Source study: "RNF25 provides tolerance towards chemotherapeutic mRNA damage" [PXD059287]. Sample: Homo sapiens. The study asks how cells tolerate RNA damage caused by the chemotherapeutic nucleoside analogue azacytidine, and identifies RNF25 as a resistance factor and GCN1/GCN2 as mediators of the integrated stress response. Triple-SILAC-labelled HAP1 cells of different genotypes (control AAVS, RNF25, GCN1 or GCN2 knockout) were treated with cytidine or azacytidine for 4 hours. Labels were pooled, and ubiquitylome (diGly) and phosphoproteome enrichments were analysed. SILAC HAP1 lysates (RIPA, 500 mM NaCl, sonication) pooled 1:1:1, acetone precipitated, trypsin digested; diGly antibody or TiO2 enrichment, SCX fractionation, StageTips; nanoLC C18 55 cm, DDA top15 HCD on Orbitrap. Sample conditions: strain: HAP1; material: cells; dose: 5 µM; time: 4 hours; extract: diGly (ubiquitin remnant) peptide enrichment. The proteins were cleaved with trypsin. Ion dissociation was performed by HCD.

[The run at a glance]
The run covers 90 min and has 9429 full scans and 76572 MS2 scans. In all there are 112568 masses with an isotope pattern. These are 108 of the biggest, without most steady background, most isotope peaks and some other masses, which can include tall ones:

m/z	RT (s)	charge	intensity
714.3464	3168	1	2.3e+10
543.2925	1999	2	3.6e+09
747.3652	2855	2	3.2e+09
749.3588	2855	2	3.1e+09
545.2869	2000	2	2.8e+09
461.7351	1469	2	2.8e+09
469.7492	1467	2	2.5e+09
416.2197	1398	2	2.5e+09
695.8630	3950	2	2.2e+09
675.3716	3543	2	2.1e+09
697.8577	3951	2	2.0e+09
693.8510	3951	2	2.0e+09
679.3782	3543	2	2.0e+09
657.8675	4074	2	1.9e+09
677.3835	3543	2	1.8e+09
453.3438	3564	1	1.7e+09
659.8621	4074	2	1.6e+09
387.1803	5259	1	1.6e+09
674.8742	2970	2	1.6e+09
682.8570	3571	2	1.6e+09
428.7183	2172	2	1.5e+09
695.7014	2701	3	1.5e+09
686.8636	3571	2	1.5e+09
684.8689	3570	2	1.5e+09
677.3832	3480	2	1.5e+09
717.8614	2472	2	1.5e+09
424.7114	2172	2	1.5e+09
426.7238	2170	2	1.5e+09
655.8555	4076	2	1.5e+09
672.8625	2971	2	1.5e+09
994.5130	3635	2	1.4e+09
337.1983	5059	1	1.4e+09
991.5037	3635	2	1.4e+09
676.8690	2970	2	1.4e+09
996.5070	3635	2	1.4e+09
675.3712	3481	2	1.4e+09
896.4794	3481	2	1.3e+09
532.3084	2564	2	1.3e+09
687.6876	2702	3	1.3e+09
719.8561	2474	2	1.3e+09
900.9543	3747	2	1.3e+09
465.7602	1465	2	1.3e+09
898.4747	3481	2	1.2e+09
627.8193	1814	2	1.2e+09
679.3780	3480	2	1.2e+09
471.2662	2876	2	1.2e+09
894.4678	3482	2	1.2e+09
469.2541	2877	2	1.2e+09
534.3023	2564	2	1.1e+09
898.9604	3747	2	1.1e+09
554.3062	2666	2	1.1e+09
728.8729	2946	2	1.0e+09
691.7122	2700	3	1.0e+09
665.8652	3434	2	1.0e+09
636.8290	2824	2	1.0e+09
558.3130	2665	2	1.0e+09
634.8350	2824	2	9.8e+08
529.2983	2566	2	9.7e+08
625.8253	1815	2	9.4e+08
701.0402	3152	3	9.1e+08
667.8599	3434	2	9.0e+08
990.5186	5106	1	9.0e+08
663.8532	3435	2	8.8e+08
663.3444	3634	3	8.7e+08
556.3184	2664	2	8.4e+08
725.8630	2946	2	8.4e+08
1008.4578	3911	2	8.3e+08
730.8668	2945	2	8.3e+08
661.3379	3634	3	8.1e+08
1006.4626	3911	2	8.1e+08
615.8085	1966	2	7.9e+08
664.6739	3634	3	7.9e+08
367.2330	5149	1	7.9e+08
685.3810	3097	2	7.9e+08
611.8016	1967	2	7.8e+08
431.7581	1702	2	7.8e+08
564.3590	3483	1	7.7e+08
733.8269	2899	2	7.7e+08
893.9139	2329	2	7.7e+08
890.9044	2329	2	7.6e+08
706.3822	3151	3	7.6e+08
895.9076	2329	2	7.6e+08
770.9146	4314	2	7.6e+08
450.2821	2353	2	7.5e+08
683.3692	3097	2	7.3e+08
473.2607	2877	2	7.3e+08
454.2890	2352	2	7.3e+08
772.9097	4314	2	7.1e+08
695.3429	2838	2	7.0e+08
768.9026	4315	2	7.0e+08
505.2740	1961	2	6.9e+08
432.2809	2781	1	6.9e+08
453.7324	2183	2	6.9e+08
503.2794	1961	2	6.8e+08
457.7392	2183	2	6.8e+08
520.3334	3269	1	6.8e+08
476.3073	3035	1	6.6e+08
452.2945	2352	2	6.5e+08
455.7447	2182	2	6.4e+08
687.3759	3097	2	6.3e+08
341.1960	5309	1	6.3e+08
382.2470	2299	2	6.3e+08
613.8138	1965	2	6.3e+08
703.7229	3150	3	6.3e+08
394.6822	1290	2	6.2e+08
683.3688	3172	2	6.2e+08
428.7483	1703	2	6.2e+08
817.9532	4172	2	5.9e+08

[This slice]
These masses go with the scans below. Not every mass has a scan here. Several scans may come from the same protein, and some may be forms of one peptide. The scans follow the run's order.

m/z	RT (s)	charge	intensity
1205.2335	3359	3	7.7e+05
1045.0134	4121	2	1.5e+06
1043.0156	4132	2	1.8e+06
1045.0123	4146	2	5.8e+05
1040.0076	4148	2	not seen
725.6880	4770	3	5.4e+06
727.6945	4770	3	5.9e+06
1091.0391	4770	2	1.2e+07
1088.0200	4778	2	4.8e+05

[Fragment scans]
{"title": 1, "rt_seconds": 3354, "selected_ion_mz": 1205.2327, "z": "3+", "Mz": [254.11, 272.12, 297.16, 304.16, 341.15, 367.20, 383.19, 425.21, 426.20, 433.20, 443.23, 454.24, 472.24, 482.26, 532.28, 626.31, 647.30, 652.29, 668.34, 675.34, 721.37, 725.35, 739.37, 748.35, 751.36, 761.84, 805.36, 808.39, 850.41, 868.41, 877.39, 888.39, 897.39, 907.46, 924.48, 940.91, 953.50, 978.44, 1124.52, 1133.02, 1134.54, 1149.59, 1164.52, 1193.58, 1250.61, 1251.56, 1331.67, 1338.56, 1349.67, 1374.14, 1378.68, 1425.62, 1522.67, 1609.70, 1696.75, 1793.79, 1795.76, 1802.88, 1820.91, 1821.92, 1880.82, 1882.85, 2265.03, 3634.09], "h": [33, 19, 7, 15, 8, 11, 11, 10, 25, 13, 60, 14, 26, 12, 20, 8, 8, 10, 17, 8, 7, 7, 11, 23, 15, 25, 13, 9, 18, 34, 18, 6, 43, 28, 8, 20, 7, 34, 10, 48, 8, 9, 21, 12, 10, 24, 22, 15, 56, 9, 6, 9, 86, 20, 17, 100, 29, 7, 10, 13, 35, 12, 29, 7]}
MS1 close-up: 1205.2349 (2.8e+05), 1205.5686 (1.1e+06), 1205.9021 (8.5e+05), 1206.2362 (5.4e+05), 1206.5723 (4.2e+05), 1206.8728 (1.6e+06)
Fragment matches:
mz,ion
304.16,y_2 +ER
433.20,y_3 +E
532.28,y_4 +V
647.30,y_5 +D
748.35,y_6 +T
877.39,y_7 +E
978.44,y_8 +T
1164.52,y_9 +W
1251.56,y_10 +S
1425.62,y_12 +SS
1522.67,y_13 +P
761.84,y_13++
1609.70,y_14 +S
805.36,y_14++
1696.75,y_15 +S
1793.79,y_16 +P
897.39,y_16++
1880.82,y_17 +S
940.91,y_17++
2265.03,y_21
1133.02,y_21++
443.23,b_3 +EAK(+114.04)
668.34,b_6 +PGA
739.37,b_7 +A
868.41,b_8 +E
1193.58,b_11 +PEV
1250.61,b_12 +G
1349.67,b_13 +V
675.34,b_13++
1820.91,b_18
888.39,y_16-H2O++
425.21,b_3-H2O
426.20,b_3-NH3
721.37,b_7-H2O
850.41,b_8-H2O
1331.67,b_13-H2O
1802.88,b_18-H2O
254.11,internal AAE-H2O
272.12,internal AAE
297.16,internal PGAA
383.19,internal PEVG
472.24,internal PSSLS
482.26,internal PEVGV
1821.92,b_18 M+1
Possible sequences:
#1 EAK(+114.04)PGAAEPEVGVPSSLSPSSPSSSWTETDVEER [99%]
Source protein: 2',5'-phosphodiesterase 12 (PDE12, Q6L8Q7)

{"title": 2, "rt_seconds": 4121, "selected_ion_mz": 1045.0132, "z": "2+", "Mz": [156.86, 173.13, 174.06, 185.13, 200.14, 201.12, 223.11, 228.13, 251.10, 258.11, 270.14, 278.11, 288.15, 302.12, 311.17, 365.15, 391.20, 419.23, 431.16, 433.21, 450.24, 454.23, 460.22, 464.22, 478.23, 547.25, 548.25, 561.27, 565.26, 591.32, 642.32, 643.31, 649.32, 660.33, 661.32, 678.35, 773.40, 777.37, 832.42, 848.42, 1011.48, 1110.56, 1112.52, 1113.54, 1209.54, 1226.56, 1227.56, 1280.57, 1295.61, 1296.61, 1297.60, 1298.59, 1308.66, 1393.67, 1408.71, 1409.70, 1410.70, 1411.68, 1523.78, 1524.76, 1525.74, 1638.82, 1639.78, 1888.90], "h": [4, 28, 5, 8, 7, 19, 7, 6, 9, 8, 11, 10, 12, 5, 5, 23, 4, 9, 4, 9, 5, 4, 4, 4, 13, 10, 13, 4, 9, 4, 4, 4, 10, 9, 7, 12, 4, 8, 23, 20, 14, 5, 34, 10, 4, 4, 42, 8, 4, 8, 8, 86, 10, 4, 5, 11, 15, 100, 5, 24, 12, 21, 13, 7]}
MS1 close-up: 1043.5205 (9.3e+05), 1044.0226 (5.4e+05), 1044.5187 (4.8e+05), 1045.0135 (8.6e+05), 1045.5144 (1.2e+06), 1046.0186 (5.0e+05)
Fragment matches:
mz,ion
185.13,y_1 +R(+10.01)
419.23,y_3 +FS
649.32,y_5 +TE
777.37,y_6 +Q
848.42,y_7 +A
1011.48,y_8 +Y
1112.52,y_9 +T
1227.56,y_10 +D
1298.59,y_11 +A
1411.68,y_12 +L
1524.76,y_13 +I
1638.82,y_14 +N
1888.90,y_16 +SY
201.12,b_2 +TV
288.15,b_3 +S
565.26,b_5 +YN
678.35,b_6 +I
548.25,y_9-NH3++
1209.54,y_10-H2O
1280.57,y_11-H2O
1393.67,y_12-H2O
270.14,b_3-H2O
433.21,b_4-H2O
547.25,b_5-H2O
660.33,b_6-H2O
661.32,b_6-NH3
1295.61,b_12-NH3
173.13,a_2
200.14,internal NI-CO
223.11,internal SY-CO
228.13,internal NI
251.10,internal SY
278.11,internal YN
365.15,internal SYN
391.20,internal YNI
464.22,internal VSYN
478.23,internal SYNI
Possible sequences:
#1 TVSYNILADTYAQTEFSR(+10.01) [99%]
Source protein: 2',5'-phosphodiesterase 12 (PDE12, Q6L8Q7)

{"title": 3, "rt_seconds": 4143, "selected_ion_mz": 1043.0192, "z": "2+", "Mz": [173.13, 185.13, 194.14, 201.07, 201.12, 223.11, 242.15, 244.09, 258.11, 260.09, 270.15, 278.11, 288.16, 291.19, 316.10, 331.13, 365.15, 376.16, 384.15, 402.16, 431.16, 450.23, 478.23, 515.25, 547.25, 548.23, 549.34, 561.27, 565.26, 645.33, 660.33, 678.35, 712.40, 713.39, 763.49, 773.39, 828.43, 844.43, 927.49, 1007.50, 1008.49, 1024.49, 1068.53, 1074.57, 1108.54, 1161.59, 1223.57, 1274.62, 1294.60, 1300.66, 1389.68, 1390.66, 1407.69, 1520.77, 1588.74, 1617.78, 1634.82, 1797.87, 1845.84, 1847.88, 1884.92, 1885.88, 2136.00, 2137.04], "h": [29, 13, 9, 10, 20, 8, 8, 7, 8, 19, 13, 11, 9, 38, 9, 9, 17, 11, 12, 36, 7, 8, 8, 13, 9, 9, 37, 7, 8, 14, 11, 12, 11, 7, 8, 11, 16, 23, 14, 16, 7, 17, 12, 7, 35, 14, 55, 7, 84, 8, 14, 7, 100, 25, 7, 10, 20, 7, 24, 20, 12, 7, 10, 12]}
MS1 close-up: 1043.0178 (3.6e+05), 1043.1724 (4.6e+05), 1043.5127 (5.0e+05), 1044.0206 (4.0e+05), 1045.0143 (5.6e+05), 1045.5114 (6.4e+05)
Against scan 2, this peptide measures about 3.99 Da lighter. Recurring here: scan 2's b_2, b_3, b_5 and b_6. Moved by the same mass: scan 2's y_5 to 645.33, y_6 to 773.39, y_7 to 844.43, y_8 to 1007.50, y_9 to 1108.54.
Fragment matches:
mz,ion
645.33,y_5
773.39,y_6 +Q
844.43,y_7 +A
1007.50,y_8 +Y
1108.54,y_9 +T
1223.57,y_10 +D
1294.60,y_11 +A
1407.69,y_12 +L
1520.77,y_13 +I
1634.82,y_14 +N
1797.87,y_15 +Y
1884.92,y_16 +S
201.12,b_2 +TV
288.16,b_3 +S
565.26,b_5 +YN
678.35,b_6 +I
1389.68,y_12-H2O
1390.66,y_12-NH3
1617.78,y_14-NH3
270.15,b_3-H2O
547.25,b_5-H2O
548.23,b_5-NH3
660.33,b_6-H2O
173.13,a_2
185.13,internal LA
278.11,internal YN
365.15,internal SYN
478.23,internal SYNI
Possible sequences:
#1 TVSYNILADTYAQTEFSR(+6.02) [99%]
Source protein: 2',5'-phosphodiesterase 12 (PDE12, Q6L8Q7)

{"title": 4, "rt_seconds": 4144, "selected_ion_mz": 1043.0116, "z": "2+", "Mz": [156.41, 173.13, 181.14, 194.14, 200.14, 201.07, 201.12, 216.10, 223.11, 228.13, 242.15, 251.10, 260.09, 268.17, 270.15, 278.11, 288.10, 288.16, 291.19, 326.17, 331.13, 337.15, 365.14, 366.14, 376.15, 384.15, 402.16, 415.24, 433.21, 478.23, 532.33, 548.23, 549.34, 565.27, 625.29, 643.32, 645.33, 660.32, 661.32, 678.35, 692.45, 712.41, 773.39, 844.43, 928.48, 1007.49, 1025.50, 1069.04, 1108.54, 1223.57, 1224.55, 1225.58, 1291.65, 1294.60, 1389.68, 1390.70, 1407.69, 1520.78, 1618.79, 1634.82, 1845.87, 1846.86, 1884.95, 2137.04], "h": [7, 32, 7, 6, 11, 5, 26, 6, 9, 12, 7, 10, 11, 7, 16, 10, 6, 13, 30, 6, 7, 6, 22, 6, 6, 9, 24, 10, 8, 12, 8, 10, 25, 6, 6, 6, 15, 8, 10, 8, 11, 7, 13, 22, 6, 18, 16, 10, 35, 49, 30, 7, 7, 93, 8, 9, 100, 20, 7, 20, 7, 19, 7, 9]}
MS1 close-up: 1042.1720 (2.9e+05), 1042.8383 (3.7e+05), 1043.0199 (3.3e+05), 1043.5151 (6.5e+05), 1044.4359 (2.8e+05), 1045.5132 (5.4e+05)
The same precursor as scan 3 and at about the same time. Shared peaks include that scan's y_7, y_8, y_9, y_10, y_11, y_12, y_13 and y_14.
Fragment matches:
mz,ion
181.14,y_1 +R(+6.02)
268.17,y_2 +S
415.24,y_3 +F
645.33,y_5 +TE
773.39,y_6 +Q
844.43,y_7 +A
1007.49,y_8 +Y
1108.54,y_9 +T
1223.57,y_10 +D
1294.60,y_11 +A
1407.69,y_12 +L
1520.78,y_13 +I
1634.82,y_14 +N
201.12,b_2 +TV
288.16,b_3 +S
565.27,b_5 +YN
678.35,b_6 +I
1389.68,y_12-H2O
270.15,b_3-H2O
433.21,b_4-H2O
548.23,b_5-NH3
660.32,b_6-H2O
661.32,b_6-NH3
173.13,a_2
200.14,internal NI-CO
223.11,internal SY-CO
228.13,internal NI
251.10,internal SY
278.11,internal YN
478.23,internal SYNI
1390.70,y_12-H2O M+1
Possible sequences:
#1 TVSYNILADTYAQTEFSR(+6.02) [99%]
Source protein: 2',5'-phosphodiesterase 12 (PDE12, Q6L8Q7)

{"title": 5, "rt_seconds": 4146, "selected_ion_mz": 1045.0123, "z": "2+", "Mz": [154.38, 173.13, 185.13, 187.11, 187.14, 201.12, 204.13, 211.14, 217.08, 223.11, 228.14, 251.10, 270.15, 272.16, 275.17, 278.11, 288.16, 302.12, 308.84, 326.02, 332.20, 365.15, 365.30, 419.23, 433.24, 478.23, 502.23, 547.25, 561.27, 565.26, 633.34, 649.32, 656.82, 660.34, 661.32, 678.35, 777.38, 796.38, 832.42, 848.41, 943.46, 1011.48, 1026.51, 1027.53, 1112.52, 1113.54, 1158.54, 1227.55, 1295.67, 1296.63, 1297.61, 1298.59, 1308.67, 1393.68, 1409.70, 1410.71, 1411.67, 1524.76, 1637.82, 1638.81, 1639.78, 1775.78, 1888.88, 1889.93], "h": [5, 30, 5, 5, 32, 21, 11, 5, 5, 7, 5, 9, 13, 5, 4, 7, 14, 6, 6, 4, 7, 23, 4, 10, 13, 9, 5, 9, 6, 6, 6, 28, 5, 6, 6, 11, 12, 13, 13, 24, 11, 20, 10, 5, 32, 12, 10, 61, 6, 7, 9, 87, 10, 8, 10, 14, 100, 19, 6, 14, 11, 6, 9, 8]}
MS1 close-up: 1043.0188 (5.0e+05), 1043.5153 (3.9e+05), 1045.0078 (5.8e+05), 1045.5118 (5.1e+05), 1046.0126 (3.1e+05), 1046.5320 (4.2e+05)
The same precursor as scan 2 and at about the same time. Shared peaks include scan 2's y_8, y_9, y_10, y_11, y_12, y_13, y_14 and y_16.
Fragment matches:
mz,ion
185.13,y_1 +R(+10.01)
272.16,y_2 +S
419.23,y_3 +F
649.32,y_5 +TE
777.38,y_6 +Q
848.41,y_7 +A
1011.48,y_8 +Y
1112.52,y_9 +T
1227.55,y_10 +D
1298.59,y_11 +A
1411.67,y_12 +L
1524.76,y_13 +I
1638.81,y_14 +N
1888.88,y_16 +SY
201.12,b_2 +TV
288.16,b_3 +S
565.26,b_5 +YN
678.35,b_6 +I
1393.68,y_12-H2O
270.15,b_3-H2O
547.25,b_5-H2O
660.34,b_6-H2O
661.32,b_6-NH3
173.13,a_2
187.11,internal VS
217.08,internal DT
223.11,internal SY-CO
228.14,internal NI
251.10,internal SY
278.11,internal YN
365.15,internal SYN
478.23,internal SYNI
Possible sequences:
#1 TVSYNILADTYAQTEFSR(+10.01) [99%]
Source protein: 2',5'-phosphodiesterase 12 (PDE12, Q6L8Q7)

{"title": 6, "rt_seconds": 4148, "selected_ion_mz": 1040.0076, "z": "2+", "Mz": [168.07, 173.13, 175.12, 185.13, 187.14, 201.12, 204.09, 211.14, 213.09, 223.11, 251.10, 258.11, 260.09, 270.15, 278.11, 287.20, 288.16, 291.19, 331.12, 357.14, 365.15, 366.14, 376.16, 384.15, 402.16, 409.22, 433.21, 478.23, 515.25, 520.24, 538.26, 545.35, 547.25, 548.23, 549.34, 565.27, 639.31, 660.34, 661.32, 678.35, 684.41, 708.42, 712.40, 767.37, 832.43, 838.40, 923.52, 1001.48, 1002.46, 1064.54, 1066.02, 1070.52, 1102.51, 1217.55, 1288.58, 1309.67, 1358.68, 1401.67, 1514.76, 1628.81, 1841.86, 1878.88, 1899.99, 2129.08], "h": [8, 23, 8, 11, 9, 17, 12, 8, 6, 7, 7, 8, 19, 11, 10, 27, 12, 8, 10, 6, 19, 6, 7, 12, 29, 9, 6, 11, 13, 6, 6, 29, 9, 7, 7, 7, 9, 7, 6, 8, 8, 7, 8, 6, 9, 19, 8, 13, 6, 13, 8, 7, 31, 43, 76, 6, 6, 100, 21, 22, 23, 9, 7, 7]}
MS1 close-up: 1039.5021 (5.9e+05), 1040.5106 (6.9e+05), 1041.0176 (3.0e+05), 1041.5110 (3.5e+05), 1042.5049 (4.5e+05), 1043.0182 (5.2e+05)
Against scan 4, the neutral mass is about 6.01 Da lighter. The peaks in common include that scan's b_2, b_3, b_5 and b_6. Shifted by that mass: scan 4's y_5 to 639.31, y_6 to 767.37, y_7 to 838.40, y_8 to 1001.48, y_9 to 1102.51.
Fragment matches:
mz,ion
175.12,y_1 +R
409.22,y_3 +FS
538.26,y_4 +E
639.31,y_5 +T
767.37,y_6 +Q
838.40,y_7 +A
1001.48,y_8 +Y
1102.51,y_9 +T
1217.55,y_10 +D
1288.58,y_11 +A
1401.67,y_12 +L
1514.76,y_13 +I
1628.81,y_14 +N
1878.88,y_16 +SY
201.12,b_2 +TV
288.16,b_3 +S
565.27,b_5 +YN
678.35,b_6 +I
270.15,b_3-H2O
433.21,b_4-H2O
547.25,b_5-H2O
548.23,b_5-NH3
660.34,b_6-H2O
661.32,b_6-NH3
173.13,a_2
185.13,internal LA
223.11,internal SY-CO
251.10,internal SY
278.11,internal YN
365.15,internal SYN
478.23,internal SYNI
Possible sequences:
#1 TVSYNILADTYAQTEFSR [99%]
Source protein: 2',5'-phosphodiesterase 12 (PDE12, Q6L8Q7)

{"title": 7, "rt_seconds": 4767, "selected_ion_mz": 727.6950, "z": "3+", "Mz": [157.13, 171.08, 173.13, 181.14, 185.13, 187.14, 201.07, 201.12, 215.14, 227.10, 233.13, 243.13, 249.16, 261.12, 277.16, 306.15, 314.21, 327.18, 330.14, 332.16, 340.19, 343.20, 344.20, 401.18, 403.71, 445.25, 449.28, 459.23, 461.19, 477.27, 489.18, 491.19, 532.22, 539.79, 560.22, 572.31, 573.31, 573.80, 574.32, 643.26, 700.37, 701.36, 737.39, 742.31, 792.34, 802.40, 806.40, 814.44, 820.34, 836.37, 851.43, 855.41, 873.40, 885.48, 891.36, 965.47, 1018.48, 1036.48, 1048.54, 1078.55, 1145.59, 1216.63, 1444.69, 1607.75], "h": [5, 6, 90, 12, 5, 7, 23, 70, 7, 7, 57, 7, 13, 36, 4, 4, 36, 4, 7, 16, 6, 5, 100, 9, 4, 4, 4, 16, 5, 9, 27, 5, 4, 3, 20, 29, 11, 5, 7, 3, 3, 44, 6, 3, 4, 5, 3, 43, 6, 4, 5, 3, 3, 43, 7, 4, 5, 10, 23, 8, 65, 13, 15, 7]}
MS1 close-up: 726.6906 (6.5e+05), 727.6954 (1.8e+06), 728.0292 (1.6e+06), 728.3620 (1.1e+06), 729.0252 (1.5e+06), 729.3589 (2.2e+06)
Fragment matches:
mz,ion
181.14,y_1 +R[+6.0201]
344.20,y_2 +Y
459.23,y_3 +D
572.31,y_4 +L
701.36,y_5 +E
814.44,y_6 +L
885.48,y_7 +A
1048.54,y_8 +Y
1145.59,y_9 +P
1216.63,y_10 +A
1444.69,y_11 +C[+125.0477]
1607.75,y_12 +Y
201.12,b_2 +TV
314.21,b_3 +L
477.27,b_4 +Y
574.32,b_5 +P
737.39,b_6 +Y
1036.48,b_8 +C[+125.0477]A
327.18,y_2-NH3
1018.48,b_8-H2O
173.13,a_2
449.28,a_4
157.13,internal AL-CO
185.13,internal AL
215.14,internal LE-CO
233.13,internal YP-CO
243.13,internal LE
249.16,internal LY-CO
261.12,internal YP
277.16,internal LY
332.16,internal APY
445.25,internal PYAL
489.18,internal PYC[+125.0477]
560.22,internal PYC[+125.0477]A
820.34,internal PYC[+125.0477]APY
Possible sequences:
#1 TVLYPYC[+125.0477]APYALELDYR[+6.0201] [90%]
Source protein: 2',5'-phosphodiesterase 12 (PDE12, Q6L8Q7)

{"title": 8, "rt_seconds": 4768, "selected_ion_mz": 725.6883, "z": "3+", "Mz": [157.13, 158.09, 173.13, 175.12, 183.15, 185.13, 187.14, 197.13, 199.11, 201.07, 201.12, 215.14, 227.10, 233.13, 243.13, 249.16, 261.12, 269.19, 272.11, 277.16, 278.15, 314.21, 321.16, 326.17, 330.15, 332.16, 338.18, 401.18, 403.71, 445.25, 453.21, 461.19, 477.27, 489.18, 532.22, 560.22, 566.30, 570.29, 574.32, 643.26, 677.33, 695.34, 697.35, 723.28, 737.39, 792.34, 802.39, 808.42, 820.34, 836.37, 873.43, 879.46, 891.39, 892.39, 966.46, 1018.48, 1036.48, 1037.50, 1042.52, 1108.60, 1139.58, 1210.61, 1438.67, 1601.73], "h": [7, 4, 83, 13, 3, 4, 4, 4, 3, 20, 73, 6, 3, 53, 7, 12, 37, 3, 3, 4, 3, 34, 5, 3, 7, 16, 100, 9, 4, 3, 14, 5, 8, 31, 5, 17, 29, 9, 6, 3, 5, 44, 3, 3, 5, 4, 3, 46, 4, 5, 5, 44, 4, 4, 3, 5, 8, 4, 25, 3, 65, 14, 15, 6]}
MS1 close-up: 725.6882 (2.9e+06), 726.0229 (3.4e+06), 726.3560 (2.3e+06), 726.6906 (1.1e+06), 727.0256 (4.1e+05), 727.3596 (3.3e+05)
Compared with scan 7, the neutral mass is about 6.02 Da lighter. Recurring here: that scan's b_2, b_3, b_4, b_6 and b_8. Shifted by that mass: that scan's y_1 to 175.12, y_2 to 338.18, y_3 to 453.21, y_4 to 566.30, y_5 to 695.34.
Fragment matches:
mz,ion
175.12,y_1 +R
338.18,y_2 +Y
453.21,y_3 +D
566.30,y_4 +L
695.34,y_5 +E
808.42,y_6 +L
879.46,y_7 +A
1042.52,y_8 +Y
1139.58,y_9 +P
570.29,y_9++
1210.61,y_10 +A
1438.67,y_11 +C[+125.0477]
1601.73,y_12 +Y
1037.50,y_16++
201.12,b_2 +TV
314.21,b_3 +L
477.27,b_4 +Y
737.39,b_6 +PY
1036.48,b_8 +C[+125.0477]A
158.09,y_1-NH3
321.16,y_2-NH3
677.33,y_5-H2O
173.13,a_2
157.13,internal AL-CO
185.13,internal AL
215.14,internal LE-CO
233.13,internal YP-CO
243.13,internal LE
249.16,internal LY-CO
261.12,internal YP
277.16,internal LY
332.16,internal APY
445.25,internal PYAL
489.18,internal PYC[+125.0477]
560.22,internal PYC[+125.0477]A
820.34,internal PYC[+125.0477]APY
Possible sequences:
#1 TVLYPYC[+125.0477]APYALELDYR [90%]
Source protein: 2',5'-phosphodiesterase 12 (PDE12, Q6L8Q7)

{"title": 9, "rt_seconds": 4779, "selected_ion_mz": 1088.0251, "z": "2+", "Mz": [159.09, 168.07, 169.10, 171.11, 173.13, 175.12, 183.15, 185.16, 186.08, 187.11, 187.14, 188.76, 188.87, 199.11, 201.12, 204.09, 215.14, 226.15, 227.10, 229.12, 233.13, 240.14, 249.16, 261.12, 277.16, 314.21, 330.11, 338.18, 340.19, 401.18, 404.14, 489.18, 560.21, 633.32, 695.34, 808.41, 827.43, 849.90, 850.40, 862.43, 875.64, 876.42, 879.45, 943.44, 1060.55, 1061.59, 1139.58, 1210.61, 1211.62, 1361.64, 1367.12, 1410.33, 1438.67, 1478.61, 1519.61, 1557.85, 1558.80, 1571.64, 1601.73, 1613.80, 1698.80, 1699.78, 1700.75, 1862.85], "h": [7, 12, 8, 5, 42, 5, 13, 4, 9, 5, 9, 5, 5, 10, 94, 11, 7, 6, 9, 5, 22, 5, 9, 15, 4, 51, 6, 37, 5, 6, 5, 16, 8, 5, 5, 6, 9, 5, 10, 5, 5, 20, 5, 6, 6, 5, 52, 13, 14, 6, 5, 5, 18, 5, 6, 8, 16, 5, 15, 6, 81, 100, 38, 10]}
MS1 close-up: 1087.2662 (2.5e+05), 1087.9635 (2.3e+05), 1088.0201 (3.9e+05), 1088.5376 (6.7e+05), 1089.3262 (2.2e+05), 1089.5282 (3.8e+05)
Same neutral mass as scan 8, at another charge and at about the same time. Shared peaks include that scan's y_1, y_2, y_5, y_7, y_9, y_10, y_11 and y_12.
Fragment matches:
mz,ion
175.12,y_1 +R
338.18,y_2 +Y
695.34,y_5 +ELD
879.45,y_7 +AL
1139.58,y_9 +PY
1210.61,y_10 +A
1438.67,y_11 +C[+125.0477]
1601.73,y_12 +Y
1698.80,y_13 +P
849.90,y_13++
201.12,b_2 +TV
314.21,b_3 +L
862.43,y_7-NH3
173.13,a_2
169.10,internal AP
229.12,internal LD
233.13,internal YP-CO
249.16,internal LY-CO
261.12,internal YP
277.16,internal LY
489.18,internal PYC[+125.0477]
560.21,internal PYC[+125.0477]A
1211.62,y_10 M+1
Possible sequences:
#1 TVLYPYC[+125.0477]APYALELDYR [90%]
Source protein: 2',5'-phosphodiesterase 12 (PDE12, Q6L8Q7)

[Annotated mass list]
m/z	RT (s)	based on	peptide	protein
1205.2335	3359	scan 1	EAK(+114.04)PGAAEPEVGVPSSLSPSSPSSSWTETDVEER	PDE12
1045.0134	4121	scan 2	TVSYNILADTYAQTEFSR(+10.01)	PDE12
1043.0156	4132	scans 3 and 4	TVSYNILADTYAQTEFSR(+6.02)	PDE12
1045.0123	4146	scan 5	TVSYNILADTYAQTEFSR(+10.01)	PDE12
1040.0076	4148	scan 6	TVSYNILADTYAQTEFSR	PDE12
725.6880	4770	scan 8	TVLYPYC[+125.0477]APYALELDYR	PDE12
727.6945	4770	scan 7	TVLYPYC[+125.0477]APYALELDYR[+6.0201]	PDE12
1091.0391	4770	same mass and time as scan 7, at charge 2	TVLYPYC[+125.0477]APYALELDYR[+6.0201]	PDE12
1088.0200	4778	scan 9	TVLYPYC[+125.0477]APYALELDYR	PDE12

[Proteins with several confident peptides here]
- Scans 1, 2, 3, 4, 5, 6, 7, 8 and 9: 3 peptides of 2',5'-phosphodiesterase 12 (PDE12, Q6L8Q7). These scans cover residues 200-233 and 297-331 of its 609 residues.